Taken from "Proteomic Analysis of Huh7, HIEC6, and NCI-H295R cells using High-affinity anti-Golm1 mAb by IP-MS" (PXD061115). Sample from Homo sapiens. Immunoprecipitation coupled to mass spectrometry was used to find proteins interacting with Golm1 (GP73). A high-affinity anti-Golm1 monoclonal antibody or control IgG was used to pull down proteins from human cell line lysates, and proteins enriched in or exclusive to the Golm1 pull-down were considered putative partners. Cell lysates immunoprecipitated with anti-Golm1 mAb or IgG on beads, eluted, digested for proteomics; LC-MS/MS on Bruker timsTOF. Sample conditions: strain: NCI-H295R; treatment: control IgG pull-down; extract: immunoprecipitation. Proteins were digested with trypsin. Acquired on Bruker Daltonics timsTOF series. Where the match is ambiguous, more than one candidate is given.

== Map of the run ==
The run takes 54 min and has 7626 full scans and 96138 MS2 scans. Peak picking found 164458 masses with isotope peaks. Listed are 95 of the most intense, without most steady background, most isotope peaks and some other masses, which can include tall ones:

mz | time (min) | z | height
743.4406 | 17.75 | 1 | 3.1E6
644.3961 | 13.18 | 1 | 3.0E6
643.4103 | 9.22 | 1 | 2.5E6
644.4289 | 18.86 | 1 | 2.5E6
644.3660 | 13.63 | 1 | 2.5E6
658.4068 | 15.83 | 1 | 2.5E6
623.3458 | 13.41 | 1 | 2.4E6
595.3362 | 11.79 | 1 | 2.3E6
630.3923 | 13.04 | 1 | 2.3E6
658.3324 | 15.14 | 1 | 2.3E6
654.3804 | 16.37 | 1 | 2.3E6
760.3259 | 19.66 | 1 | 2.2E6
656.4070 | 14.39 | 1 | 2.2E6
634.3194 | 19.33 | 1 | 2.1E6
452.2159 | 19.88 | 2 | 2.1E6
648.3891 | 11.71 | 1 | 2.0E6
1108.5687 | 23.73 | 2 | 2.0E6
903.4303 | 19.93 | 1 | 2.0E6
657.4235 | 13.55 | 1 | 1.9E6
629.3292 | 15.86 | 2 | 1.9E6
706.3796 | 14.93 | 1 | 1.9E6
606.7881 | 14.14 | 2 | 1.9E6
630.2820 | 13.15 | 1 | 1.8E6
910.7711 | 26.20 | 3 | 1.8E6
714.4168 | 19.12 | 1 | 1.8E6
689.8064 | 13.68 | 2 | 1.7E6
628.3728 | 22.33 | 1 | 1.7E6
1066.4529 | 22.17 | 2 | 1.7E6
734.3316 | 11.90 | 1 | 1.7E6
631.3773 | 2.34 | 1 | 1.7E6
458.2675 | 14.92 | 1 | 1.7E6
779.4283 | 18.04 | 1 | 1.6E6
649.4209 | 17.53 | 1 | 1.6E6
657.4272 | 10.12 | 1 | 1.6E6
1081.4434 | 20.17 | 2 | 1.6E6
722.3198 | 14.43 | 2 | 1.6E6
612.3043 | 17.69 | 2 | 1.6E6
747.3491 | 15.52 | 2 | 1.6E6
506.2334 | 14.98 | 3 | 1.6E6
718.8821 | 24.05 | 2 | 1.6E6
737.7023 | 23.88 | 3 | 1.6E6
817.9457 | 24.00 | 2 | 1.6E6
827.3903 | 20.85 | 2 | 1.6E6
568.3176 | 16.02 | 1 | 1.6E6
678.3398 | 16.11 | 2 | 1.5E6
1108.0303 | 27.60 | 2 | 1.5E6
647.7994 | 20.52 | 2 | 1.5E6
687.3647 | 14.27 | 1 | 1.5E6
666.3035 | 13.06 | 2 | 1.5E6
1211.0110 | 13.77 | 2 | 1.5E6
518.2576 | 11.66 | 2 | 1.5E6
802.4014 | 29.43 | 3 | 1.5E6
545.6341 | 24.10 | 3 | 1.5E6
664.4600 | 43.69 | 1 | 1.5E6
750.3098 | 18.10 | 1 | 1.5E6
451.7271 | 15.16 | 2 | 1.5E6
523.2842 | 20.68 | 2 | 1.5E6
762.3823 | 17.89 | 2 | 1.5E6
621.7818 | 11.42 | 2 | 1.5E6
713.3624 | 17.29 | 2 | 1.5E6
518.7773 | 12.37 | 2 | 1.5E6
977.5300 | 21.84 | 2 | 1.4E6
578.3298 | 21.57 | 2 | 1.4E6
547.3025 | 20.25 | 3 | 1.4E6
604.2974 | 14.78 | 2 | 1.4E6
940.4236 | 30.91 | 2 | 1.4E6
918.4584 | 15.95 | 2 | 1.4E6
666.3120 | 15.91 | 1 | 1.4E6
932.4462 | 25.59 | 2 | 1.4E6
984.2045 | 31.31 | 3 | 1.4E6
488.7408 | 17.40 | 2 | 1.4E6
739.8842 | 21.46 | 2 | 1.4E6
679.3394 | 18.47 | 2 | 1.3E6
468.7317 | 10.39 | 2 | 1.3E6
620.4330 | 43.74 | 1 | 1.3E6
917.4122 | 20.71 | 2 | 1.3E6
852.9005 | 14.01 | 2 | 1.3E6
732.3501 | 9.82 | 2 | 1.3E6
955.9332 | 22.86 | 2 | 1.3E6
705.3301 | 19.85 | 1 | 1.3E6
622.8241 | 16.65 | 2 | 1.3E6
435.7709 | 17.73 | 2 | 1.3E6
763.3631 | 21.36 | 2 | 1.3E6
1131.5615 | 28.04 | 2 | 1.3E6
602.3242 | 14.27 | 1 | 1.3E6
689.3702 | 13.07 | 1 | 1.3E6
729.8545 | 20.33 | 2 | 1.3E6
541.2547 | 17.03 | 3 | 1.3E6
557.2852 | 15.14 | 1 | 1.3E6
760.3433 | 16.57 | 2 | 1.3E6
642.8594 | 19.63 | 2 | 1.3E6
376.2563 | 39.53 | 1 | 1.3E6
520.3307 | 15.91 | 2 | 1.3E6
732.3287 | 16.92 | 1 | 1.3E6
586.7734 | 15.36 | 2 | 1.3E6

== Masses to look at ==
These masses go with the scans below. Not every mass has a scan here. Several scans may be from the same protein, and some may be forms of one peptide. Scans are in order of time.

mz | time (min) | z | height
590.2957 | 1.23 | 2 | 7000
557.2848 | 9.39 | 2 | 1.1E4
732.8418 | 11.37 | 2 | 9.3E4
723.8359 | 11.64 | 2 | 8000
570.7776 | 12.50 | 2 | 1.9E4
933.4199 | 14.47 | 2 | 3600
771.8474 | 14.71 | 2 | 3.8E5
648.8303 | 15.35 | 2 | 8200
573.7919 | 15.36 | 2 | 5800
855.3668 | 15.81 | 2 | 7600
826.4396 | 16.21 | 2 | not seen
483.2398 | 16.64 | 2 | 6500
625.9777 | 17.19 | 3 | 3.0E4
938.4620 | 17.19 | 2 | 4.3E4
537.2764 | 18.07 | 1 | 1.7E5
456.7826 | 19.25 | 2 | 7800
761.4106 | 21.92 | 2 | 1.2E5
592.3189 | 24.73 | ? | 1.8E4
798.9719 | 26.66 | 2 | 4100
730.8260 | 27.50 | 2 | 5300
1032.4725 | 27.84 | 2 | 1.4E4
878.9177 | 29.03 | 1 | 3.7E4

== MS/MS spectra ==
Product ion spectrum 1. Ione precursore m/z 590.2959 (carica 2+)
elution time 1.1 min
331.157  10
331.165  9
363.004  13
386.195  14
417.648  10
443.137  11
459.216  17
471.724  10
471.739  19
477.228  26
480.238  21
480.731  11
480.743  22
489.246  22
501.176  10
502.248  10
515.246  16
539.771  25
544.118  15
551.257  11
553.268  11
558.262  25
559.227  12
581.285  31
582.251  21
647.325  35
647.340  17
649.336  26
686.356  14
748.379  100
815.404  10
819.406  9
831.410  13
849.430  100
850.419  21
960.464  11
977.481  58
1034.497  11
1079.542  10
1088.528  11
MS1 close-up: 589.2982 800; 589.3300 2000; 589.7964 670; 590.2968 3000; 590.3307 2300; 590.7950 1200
Peak labels: y4 477.228, y6 +GI 647.340, y7 +T 748.379, y8 +T 849.430, y9 +Q 977.481, y9++ 489.246, y10++ +T 539.771, b3 +TTQ 331.165, y4-H2O 459.216, y8-H2O 831.410, y9-NH3 960.464, y9-H2O++ 480.238, y9-NH3++ 480.731, b5-H2O 515.246, prec-H2O++ 581.285, y9-H2O++ iso1 480.743
Proposed sequence: TTQTTGIENSK [99%]

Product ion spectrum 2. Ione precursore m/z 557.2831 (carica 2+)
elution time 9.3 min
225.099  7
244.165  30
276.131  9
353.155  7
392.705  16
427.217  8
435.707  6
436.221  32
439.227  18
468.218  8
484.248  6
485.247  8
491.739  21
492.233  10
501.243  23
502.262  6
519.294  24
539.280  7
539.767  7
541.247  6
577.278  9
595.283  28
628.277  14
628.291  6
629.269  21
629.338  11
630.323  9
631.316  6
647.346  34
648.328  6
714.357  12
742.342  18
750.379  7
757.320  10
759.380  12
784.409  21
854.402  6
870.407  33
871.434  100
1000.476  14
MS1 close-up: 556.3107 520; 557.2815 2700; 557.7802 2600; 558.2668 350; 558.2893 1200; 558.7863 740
Peak labels: y2 +PK 244.165, y4 +FQ 519.294, y5 +Q 647.346, y6 +H 784.409, y6++ 392.705, y7 +S 871.434, y7++ 436.221, y8 +E 1000.476, b5 595.283, b6 +F 742.342, b7 +Q 870.407, b7++ 435.707, y4-NH3 502.262, y5-NH3 630.323, y7-NH3 854.402, y7-H2O++ 427.217, y8-H2O++ 491.739, y8-NH3++ 492.233, b5-H2O 577.278, a6 714.357, internal QF 276.131, internal SHQ 353.155, internal QFQP 501.243, internal HQFQ 541.247
Proposed sequence: IESHQFQPK [99%]

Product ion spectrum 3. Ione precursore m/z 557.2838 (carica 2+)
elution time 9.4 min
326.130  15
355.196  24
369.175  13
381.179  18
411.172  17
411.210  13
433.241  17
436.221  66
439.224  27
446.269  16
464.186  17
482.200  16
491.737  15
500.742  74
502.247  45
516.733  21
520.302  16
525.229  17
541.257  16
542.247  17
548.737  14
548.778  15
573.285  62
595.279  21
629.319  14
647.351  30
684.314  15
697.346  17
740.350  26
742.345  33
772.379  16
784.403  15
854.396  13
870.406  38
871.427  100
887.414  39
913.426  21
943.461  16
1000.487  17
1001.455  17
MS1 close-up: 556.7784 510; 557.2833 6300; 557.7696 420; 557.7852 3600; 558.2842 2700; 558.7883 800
The same precursor as scan 2 and at about the same time. Recurring here: scan 2's b5, b6, b7, y5, y6, y7, y7++ and y8.
Peak labels: y5 647.351, y6 +H 784.403, y7 +S 871.427, y7++ 436.221, y8 +E 1000.487, y8++ 500.742, b5 595.279, b6 +F 742.345, b7 +Q 870.406, y3-NH3 355.196, y8-H2O++ 491.737
Proposed sequence: IESHQFQPK [99%]

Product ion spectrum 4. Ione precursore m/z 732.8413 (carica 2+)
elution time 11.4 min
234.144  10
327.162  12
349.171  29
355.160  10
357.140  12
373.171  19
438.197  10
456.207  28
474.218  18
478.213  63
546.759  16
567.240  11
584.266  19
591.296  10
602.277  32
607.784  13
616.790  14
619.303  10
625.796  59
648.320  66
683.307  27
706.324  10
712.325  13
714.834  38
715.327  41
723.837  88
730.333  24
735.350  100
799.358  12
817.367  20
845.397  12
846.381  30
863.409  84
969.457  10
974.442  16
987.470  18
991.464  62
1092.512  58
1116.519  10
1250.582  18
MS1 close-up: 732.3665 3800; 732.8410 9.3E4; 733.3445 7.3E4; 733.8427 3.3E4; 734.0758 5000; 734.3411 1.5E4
Peak labels: y2 +SK 234.144, y3 +N[+0.9840] 349.171, y4 +E 478.213, y5 +I 591.296, y6 +G 648.320, y7 +S 735.350, y8 +Q 863.409, y9 +Q 991.464, y10 +T 1092.512, y10++ 546.759, y12 +GT 1250.582, y12++ 625.796, y13++ +D 683.307, b4 373.171, b5 +T 474.218, b6 +Q 602.277, b7 +Q 730.333, b8 +S 817.367, b10 +GI 987.470, b11 +E 1116.519, y8-H2O 845.397, y8-NH3 846.381, y9-NH3 974.442, y12-H2O++ 616.790, b4-H2O 355.160, b5-H2O 456.207, b6-H2O 584.266, b7-H2O 712.325, b8-H2O 799.358, b10-H2O 969.457, prec-H2O++ 723.837
Proposed sequence: VDGTTQQSGIEN[+0.9840]SK [98%]

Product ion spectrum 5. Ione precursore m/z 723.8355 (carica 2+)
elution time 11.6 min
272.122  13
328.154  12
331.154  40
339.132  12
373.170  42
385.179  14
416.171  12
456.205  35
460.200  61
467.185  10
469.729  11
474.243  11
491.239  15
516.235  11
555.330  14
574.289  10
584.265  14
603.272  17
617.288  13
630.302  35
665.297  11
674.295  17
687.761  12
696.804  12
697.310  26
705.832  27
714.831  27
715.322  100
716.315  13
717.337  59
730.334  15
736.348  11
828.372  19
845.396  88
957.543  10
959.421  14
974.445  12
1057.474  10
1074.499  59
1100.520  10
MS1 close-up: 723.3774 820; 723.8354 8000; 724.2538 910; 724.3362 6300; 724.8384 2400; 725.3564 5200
Compared with scan 4, the neutral mass is about 18.01 Da lighter. Recurring here: scan 4's b4 and b7. Moved by the same mass: that scan's y3 to 331.154, y4 to 460.200, y6 to 630.302, y7 to 717.337, y8 to 845.396.
Peak labels: y3 +N[-17.0265]SK 331.154, y4 +E 460.200, y6 +GI 630.302, y7 +S 717.337, y8 +Q 845.396, y10 +TQ 1074.499, y13++ +DGT 674.295, b3 +VDG 272.122, b4 +T 373.170, b7 +TQQ 730.334, y8-NH3 828.372, y10-NH3 1057.474, y13-H2O++ 665.297, b5-H2O 456.205, b6-H2O 584.265, prec-H2O++ 714.831, prec-NH3++ 715.322
Proposed sequence: VDGTTQQSGIEN[-17.0265]SK [70%]

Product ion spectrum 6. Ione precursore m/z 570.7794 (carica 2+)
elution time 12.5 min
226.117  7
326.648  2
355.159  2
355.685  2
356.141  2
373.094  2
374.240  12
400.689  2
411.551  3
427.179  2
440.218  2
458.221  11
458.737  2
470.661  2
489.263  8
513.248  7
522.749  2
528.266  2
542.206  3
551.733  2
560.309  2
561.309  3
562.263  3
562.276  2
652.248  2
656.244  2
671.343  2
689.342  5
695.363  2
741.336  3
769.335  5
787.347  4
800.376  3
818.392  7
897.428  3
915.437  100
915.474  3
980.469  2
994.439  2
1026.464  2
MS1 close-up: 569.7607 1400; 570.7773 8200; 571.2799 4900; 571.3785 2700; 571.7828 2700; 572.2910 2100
Peak labels: y4 374.240, y5 +D 489.263, y6 +A 560.309, y7 +E 689.342, y8 +E 818.392, y9 +P 915.437, y9++ 458.221, b2 +PQ 226.117, b10 994.439, y8-H2O 800.376, y8-H2O++ 400.689, y9-H2O 897.428, y10-NH3 1026.464, y10-H2O++ 513.248, prec-NH3++ 562.263, internal QPE 355.159, internal PEE 356.141, internal PEEA 427.179, internal PEEAD 542.206
Proposed sequence: PQPEEADGGLK [99%]

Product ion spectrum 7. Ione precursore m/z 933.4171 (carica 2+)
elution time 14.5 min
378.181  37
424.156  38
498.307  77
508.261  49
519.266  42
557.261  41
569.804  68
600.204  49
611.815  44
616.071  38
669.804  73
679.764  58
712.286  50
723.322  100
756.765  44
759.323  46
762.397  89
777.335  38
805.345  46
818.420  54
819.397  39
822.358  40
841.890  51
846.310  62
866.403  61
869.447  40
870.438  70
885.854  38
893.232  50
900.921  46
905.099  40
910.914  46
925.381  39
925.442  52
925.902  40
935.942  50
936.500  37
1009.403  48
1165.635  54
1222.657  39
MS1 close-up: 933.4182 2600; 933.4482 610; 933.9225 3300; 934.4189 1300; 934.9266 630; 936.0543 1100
Peak labels: b5 557.261, b7 +SD 759.323
Proposed sequence: RSPTDSDVSLDSEDSGAK [60%]

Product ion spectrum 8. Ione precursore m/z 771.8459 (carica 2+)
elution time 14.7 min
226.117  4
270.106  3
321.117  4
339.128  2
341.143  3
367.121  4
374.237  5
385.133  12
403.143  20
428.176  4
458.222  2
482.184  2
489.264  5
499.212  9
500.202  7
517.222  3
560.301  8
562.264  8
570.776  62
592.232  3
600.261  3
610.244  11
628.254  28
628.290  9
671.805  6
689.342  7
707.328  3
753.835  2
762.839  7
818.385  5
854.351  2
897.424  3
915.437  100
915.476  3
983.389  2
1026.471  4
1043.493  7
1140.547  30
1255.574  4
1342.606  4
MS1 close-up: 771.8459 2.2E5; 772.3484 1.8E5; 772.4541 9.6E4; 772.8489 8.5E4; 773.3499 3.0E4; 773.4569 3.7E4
Relative to scan 6, this peptide measures about 402.13 Da heavier. Recurring here: that scan's y4, y5, y6, y7, y8, y9 and y9++. Moved by the same mass: that scan's b2 to 628.254 (b6 here).
Peak labels: y4 374.237, y5 +D 489.264, y6 +A 560.301, y7 +E 689.342, y8 +E 818.385, y9 +P 915.437, y9++ 458.222, y10 +Q 1043.493, y11 +P 1140.547, y11++ 570.776, y12 +D 1255.574, y12++ 628.290, y13 +S 1342.606, y13++ 671.805, y14++ +A 707.328, b4 403.143, b6 +PQ 628.254, b8 +PE 854.351, b9 +E 983.389, y9-H2O 897.424, y10-NH3 1026.471, y11-NH3++ 562.264, b3-H2O 270.106, b4-H2O 385.133, b5-H2O 482.184, b6-H2O 610.244, a6 600.261, prec-H2O++ 762.839, internal PQ 226.117, internal DPQ 341.143, internal SDPQ 428.176
Proposed sequence: EASDPQPEEADGGLK [99%]

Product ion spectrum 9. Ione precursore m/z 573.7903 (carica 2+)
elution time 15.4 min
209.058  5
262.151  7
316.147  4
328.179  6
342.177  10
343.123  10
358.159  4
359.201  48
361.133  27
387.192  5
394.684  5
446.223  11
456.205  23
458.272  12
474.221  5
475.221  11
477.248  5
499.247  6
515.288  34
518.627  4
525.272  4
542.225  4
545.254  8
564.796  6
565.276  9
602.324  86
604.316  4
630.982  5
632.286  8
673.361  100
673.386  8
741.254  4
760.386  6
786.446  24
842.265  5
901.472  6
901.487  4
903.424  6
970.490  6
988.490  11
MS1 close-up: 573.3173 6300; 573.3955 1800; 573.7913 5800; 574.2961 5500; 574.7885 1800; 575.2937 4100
Peak labels: y2 +SR 262.151, y3 +P 359.201, y4 +V 458.272, y5 +G 515.288, y6 +S 602.324, y8 +LE[+57.0215] 901.472, y9 +S 988.490, b5 545.254, b6 +S 632.286, y3-NH3 342.177, y9-H2O 970.490, prec-NH3++ 565.276, internal SSLE[+57.0215] 474.221
Proposed sequence: ASSLE[+57.0215]SGVPSR [70%]

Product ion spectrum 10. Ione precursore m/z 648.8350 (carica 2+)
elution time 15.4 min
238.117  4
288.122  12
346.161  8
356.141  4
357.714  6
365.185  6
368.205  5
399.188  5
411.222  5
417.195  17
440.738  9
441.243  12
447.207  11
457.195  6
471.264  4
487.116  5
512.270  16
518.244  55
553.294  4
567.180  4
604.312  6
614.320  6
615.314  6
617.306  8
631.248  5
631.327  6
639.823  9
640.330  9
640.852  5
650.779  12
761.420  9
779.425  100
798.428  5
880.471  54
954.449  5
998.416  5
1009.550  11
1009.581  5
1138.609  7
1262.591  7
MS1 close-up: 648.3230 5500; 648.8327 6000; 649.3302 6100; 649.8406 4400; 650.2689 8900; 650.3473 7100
Peak labels: none
Proposed sequence: not identified

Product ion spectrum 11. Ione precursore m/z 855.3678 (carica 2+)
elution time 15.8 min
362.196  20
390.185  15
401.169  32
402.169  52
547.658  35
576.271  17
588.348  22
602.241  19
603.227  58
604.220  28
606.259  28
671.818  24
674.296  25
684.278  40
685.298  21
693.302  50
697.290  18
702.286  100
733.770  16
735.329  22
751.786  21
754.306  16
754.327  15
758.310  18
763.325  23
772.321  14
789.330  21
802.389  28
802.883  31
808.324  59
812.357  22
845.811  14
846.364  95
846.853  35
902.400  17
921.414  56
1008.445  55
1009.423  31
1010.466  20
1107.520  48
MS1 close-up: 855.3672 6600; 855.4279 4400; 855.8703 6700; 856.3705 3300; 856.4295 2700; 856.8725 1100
Peak labels: y4 362.196, y7 +SED 693.302, y8 +D 808.324, y9 +L 921.414, y10 +S 1008.445, y11 +V 1107.520, y15++ 763.325, b4 401.169, b6 +SD 603.227, b7 +V 702.286, b8 +S 789.330, b9 +L 902.400, y15-H2O++ 754.327, b7-H2O 684.278, a7 674.296, prec-H2O++ 846.364, prec-NH3++ 846.853
Proposed sequence: SPTDSDVSLDSEDSGAK [99%]

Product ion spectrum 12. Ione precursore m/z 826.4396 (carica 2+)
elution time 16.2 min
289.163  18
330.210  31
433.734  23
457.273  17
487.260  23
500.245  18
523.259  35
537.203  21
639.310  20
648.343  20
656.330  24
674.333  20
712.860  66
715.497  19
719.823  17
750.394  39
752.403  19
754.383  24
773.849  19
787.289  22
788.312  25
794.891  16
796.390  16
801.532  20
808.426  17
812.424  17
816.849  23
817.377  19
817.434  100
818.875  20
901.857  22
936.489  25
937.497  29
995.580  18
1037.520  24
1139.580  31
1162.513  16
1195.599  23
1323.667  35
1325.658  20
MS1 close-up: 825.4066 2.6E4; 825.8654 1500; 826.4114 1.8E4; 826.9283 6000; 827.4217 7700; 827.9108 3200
Peak labels: y2 +NR 289.163, y4 +SF 523.259, y6 +VQ 750.394, y8 +SV 936.489, y9 +T 1037.520, y11 +GT 1195.599, y12 +Q 1323.667, y13++ +T 712.860, b4 457.273, prec-H2O++ 817.434, y8 iso1 937.497
Proposed sequence: KVTQGTTSVVQSFNR [99%]

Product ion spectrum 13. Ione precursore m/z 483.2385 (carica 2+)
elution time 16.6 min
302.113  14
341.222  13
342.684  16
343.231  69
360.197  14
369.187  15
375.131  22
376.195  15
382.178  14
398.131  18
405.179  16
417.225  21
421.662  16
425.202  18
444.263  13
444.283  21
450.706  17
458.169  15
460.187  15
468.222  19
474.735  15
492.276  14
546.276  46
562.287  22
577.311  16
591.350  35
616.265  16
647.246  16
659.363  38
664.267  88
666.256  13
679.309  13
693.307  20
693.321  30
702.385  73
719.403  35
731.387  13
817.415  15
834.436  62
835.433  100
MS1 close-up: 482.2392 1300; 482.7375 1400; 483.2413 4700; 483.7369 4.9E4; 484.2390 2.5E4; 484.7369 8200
Peak labels: y3 +PVK 343.231, y4 +T 444.283, y5 +F 591.350, y6 +Q 719.403, y7 +D 834.436, b3 +MDQ 375.131, y6-NH3 702.385, y7-NH3 817.415, prec-NH3++ 474.735
Proposed sequence: MDQFTPVK [99%]

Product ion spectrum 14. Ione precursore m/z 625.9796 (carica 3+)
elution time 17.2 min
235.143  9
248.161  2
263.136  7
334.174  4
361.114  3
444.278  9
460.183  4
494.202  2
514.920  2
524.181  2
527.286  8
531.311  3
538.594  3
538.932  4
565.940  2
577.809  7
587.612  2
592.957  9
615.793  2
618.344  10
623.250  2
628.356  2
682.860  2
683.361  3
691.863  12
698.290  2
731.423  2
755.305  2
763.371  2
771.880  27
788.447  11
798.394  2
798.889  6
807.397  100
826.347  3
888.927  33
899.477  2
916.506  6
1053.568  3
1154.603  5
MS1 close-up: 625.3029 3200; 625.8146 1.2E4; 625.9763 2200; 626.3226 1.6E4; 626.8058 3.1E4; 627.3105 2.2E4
Peak labels: y2 +TK 248.161, y4 +PV 444.278, y5 +S 531.311, y6 +S 618.344, y7 +L 731.423, y8 +G 788.447, y9 +Q 916.506, y10 +H 1053.568, y10++ 527.286, y11 +T 1154.603, y11++ 577.809, y13++ +EV 691.863, y14++ +C[+57.0215] 771.880, y14+++ 514.920, y15++ +A 807.397, y16++ +Y 888.927, y16+++ 592.957, b2 +VY 263.136, b3 +A 334.174, b4 +C[+57.0215] 494.202, b5 +E 623.250, y9-NH3 899.477, y13-H2O++ 682.860, y14-NH3++ 763.371, y15-H2O++ 798.394, y15-NH3++ 798.889, a2 235.143, internal AC[+57.0215]E 361.114, internal AC[+57.0215]EV 460.183, internal YAC[+57.0215]E 524.181, y13-H2O++ iso1 683.361
Proposed sequence: VYAC[+57.0215]EVTHQGLSSPVTK [99%]

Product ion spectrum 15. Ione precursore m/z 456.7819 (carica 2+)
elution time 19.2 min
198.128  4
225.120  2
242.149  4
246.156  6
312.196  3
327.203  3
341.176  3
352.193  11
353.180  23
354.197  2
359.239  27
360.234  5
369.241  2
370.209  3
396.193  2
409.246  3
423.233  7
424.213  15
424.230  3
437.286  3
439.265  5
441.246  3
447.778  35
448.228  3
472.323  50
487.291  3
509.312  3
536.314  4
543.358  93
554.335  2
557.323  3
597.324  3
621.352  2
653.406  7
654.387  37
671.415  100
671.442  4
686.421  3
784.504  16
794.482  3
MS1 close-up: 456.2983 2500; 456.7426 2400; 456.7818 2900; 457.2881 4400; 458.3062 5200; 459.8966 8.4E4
Peak labels: y2 +AR 246.156, y3 +L 359.239, y4 +L 472.323, y5 +A 543.358, y6 +Q 671.415, y7 +L 784.504, b2 +QL 242.149, b3 +Q 370.209, b4 +A 441.246, b5 +L 554.335, y6-NH3 654.387, b2-NH3 225.120, b3-H2O 352.193, b3-NH3 353.180, b4-H2O 423.233, b4-NH3 424.213, b5-H2O 536.314, prec-H2O++ 447.778
Proposed sequence: QLQALLAR [99%]

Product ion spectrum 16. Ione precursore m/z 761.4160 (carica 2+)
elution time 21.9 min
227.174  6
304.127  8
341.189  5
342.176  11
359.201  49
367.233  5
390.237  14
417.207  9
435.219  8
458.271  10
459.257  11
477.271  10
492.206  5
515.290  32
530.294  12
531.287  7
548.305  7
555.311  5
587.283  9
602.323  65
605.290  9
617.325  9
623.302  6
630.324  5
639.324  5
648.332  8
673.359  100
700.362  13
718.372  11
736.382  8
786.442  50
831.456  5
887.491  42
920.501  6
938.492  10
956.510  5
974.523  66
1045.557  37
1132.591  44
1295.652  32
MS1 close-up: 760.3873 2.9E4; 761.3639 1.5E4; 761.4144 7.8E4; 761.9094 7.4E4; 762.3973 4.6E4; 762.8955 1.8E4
Peak labels: y3 +PSR 359.201, y4 +V 458.271, y5 +G 515.290, y6 +S 602.323, y7 +A 673.359, y8 +L 786.442, y12 1132.591, y13 +Y 1295.652, y13++ 648.332, b2 +LI 227.174, b3 +Y 390.237, b7 736.382, b9 +LA 920.501, y3-H2O 341.189, y3-NH3 342.176, y13-H2O++ 639.324, b7-H2O 718.372, b8-H2O 831.456
Proposed sequence: LIYTASSLASGVPSR [99%]

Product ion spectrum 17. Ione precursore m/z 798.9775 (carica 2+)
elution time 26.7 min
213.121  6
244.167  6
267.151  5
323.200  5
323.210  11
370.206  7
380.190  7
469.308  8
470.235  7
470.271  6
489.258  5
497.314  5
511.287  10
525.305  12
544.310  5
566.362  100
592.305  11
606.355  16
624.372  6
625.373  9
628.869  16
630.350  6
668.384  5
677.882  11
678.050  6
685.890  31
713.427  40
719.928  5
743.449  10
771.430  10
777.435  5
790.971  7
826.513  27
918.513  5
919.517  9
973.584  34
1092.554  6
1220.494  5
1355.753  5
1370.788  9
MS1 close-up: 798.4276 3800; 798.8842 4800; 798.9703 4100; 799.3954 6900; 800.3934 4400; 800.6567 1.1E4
Peak labels: y2 +PK 244.167, y4 +PK 469.308, y5 +P 566.362, y6 +F 713.427, y7 +I 826.513, y8 +F 973.584, y11++ +PSV 628.869, y13 +GG 1370.788, y13++ 685.890, b6 525.305, b7 +V 624.372, b8 +F 771.430, b4-H2O 323.210, b7-H2O 606.355, b13-H2O++ 668.384, internal FPPK 470.271, internal PSVFI 544.310
Proposed sequence: LLGGPSVFIFPPKPK [45%] or LLGGPSVFLFPPKPK [45%] or ILGGPSVFIFPPKPK [5%]
I/L variants: identical fragment masses.

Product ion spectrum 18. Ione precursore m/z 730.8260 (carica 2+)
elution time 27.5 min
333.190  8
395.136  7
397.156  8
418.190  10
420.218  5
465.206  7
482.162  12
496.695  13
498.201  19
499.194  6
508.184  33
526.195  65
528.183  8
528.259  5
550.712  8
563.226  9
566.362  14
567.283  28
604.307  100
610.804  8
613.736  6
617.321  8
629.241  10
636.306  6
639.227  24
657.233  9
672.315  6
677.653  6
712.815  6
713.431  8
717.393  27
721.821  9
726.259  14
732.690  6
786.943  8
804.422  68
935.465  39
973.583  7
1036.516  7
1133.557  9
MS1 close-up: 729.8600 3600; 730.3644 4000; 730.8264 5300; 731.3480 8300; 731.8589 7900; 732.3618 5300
Peak labels: y2 +WK 333.190, y3 +S 420.218, y5 +PS 604.307, y6 +L 717.393, y7 +S 804.422, y8 +M 935.465, y9 +T 1036.516, y10 +P 1133.557, y10++ 567.283, y11++ +S 610.804, b5 526.195, b6 +M 657.233, b5-H2O 508.184, b6-H2O 639.227, b7-H2O 726.259, a5 498.201, a6 629.241, prec-H2O++ 721.821
Proposed sequence: C[+39.9949]PSPTMSLPSSWK [75%]

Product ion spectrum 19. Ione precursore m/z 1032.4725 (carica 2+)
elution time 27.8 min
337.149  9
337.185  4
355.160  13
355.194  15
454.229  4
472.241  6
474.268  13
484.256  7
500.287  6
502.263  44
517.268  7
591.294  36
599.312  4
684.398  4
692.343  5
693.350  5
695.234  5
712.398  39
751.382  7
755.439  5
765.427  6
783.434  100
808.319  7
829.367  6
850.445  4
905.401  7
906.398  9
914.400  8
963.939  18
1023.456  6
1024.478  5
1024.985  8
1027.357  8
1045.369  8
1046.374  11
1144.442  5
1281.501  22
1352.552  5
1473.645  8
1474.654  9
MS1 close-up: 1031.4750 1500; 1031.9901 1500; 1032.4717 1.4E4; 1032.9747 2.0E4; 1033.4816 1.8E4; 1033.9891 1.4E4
Peak labels: y6 591.294, y7 +T 692.343, y12 1281.501, y13 +A 1352.552, b4 355.194, b5 +F 502.263, b6 +P 599.312, b7 +L 712.398, b8 +A 783.434, b14 1473.645, b4-H2O 337.185, b5-H2O 484.256, b8-H2O 765.427, a5 474.268, a8 755.439, prec-H2O++ 1023.456, internal PSSTV 472.241, b14 iso1 1474.654
Proposed sequence: APSVFPLAPC[+57.0215]C[+57.0215]GDTPSSTVT [90%]

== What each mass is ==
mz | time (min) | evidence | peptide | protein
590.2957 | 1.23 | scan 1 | TTQTTGIENSK | -
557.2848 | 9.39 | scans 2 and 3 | IESHQFQPK | CAPZA1
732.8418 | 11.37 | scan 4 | VDGTTQQSGIEN[+0.9840]SK | -
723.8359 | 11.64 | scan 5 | VDGTTQQSGIEN[-17.0265]SK (uncertain) | -
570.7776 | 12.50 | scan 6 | PQPEEADGGLK | CAPZA1
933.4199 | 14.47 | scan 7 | RSPTDSDVSLDSEDSGAK (uncertain) | SYNPO, if the peptide is right
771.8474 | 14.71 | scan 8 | EASDPQPEEADGGLK | CAPZA1
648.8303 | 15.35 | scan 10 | no label | -
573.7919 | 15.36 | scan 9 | ASSLE[+57.0215]SGVPSR (uncertain) | Immunoglobulin kappa light chain (P0DOX7) (or a close relative), if the peptide is right
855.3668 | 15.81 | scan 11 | SPTDSDVSLDSEDSGAK | SYNPO
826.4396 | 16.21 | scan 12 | KVTQGTTSVVQSFNR | -
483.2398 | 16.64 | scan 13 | MDQFTPVK | CAPZA1
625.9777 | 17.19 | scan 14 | VYAC[+57.0215]EVTHQGLSSPVTK | Immunoglobulin kappa light chain (P0DOX7) (or a close relative)
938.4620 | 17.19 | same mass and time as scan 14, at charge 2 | VYAC[+57.0215]EVTHQGLSSPVTK | Immunoglobulin kappa light chain (P0DOX7) (or a close relative)
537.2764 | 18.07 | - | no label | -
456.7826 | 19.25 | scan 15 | QLQALLAR | SYNPO
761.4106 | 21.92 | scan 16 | LIYTASSLASGVPSR | -
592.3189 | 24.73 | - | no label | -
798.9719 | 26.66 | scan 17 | LLGGPSVFIFPPKPK (I or L uncertain) | -
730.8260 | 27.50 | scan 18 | C[+39.9949]PSPTMSLPSSWK (uncertain) | SYNPO (or a close relative), if the peptide is right
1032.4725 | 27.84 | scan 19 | APSVFPLAPC[+57.0215]C[+57.0215]GDTPSSTVT | -
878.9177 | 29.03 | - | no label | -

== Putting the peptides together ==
- Scans 2, 3, 6, 8 and 13: 4 peptides of F-actin-capping protein subunit alpha-1 (CAPZA1, P52907). These scans cover residues 59-66, 104-118 and 158-166 of its 286 residues.
- Scans 11 and 15: 2 peptides of Isoform 2 of Synaptopodin (SYNPO, Q8N3V7-2). These scans cover residues 752-759 and 854-870 of its 903 residues. Scans 7 and 18 may belong here too.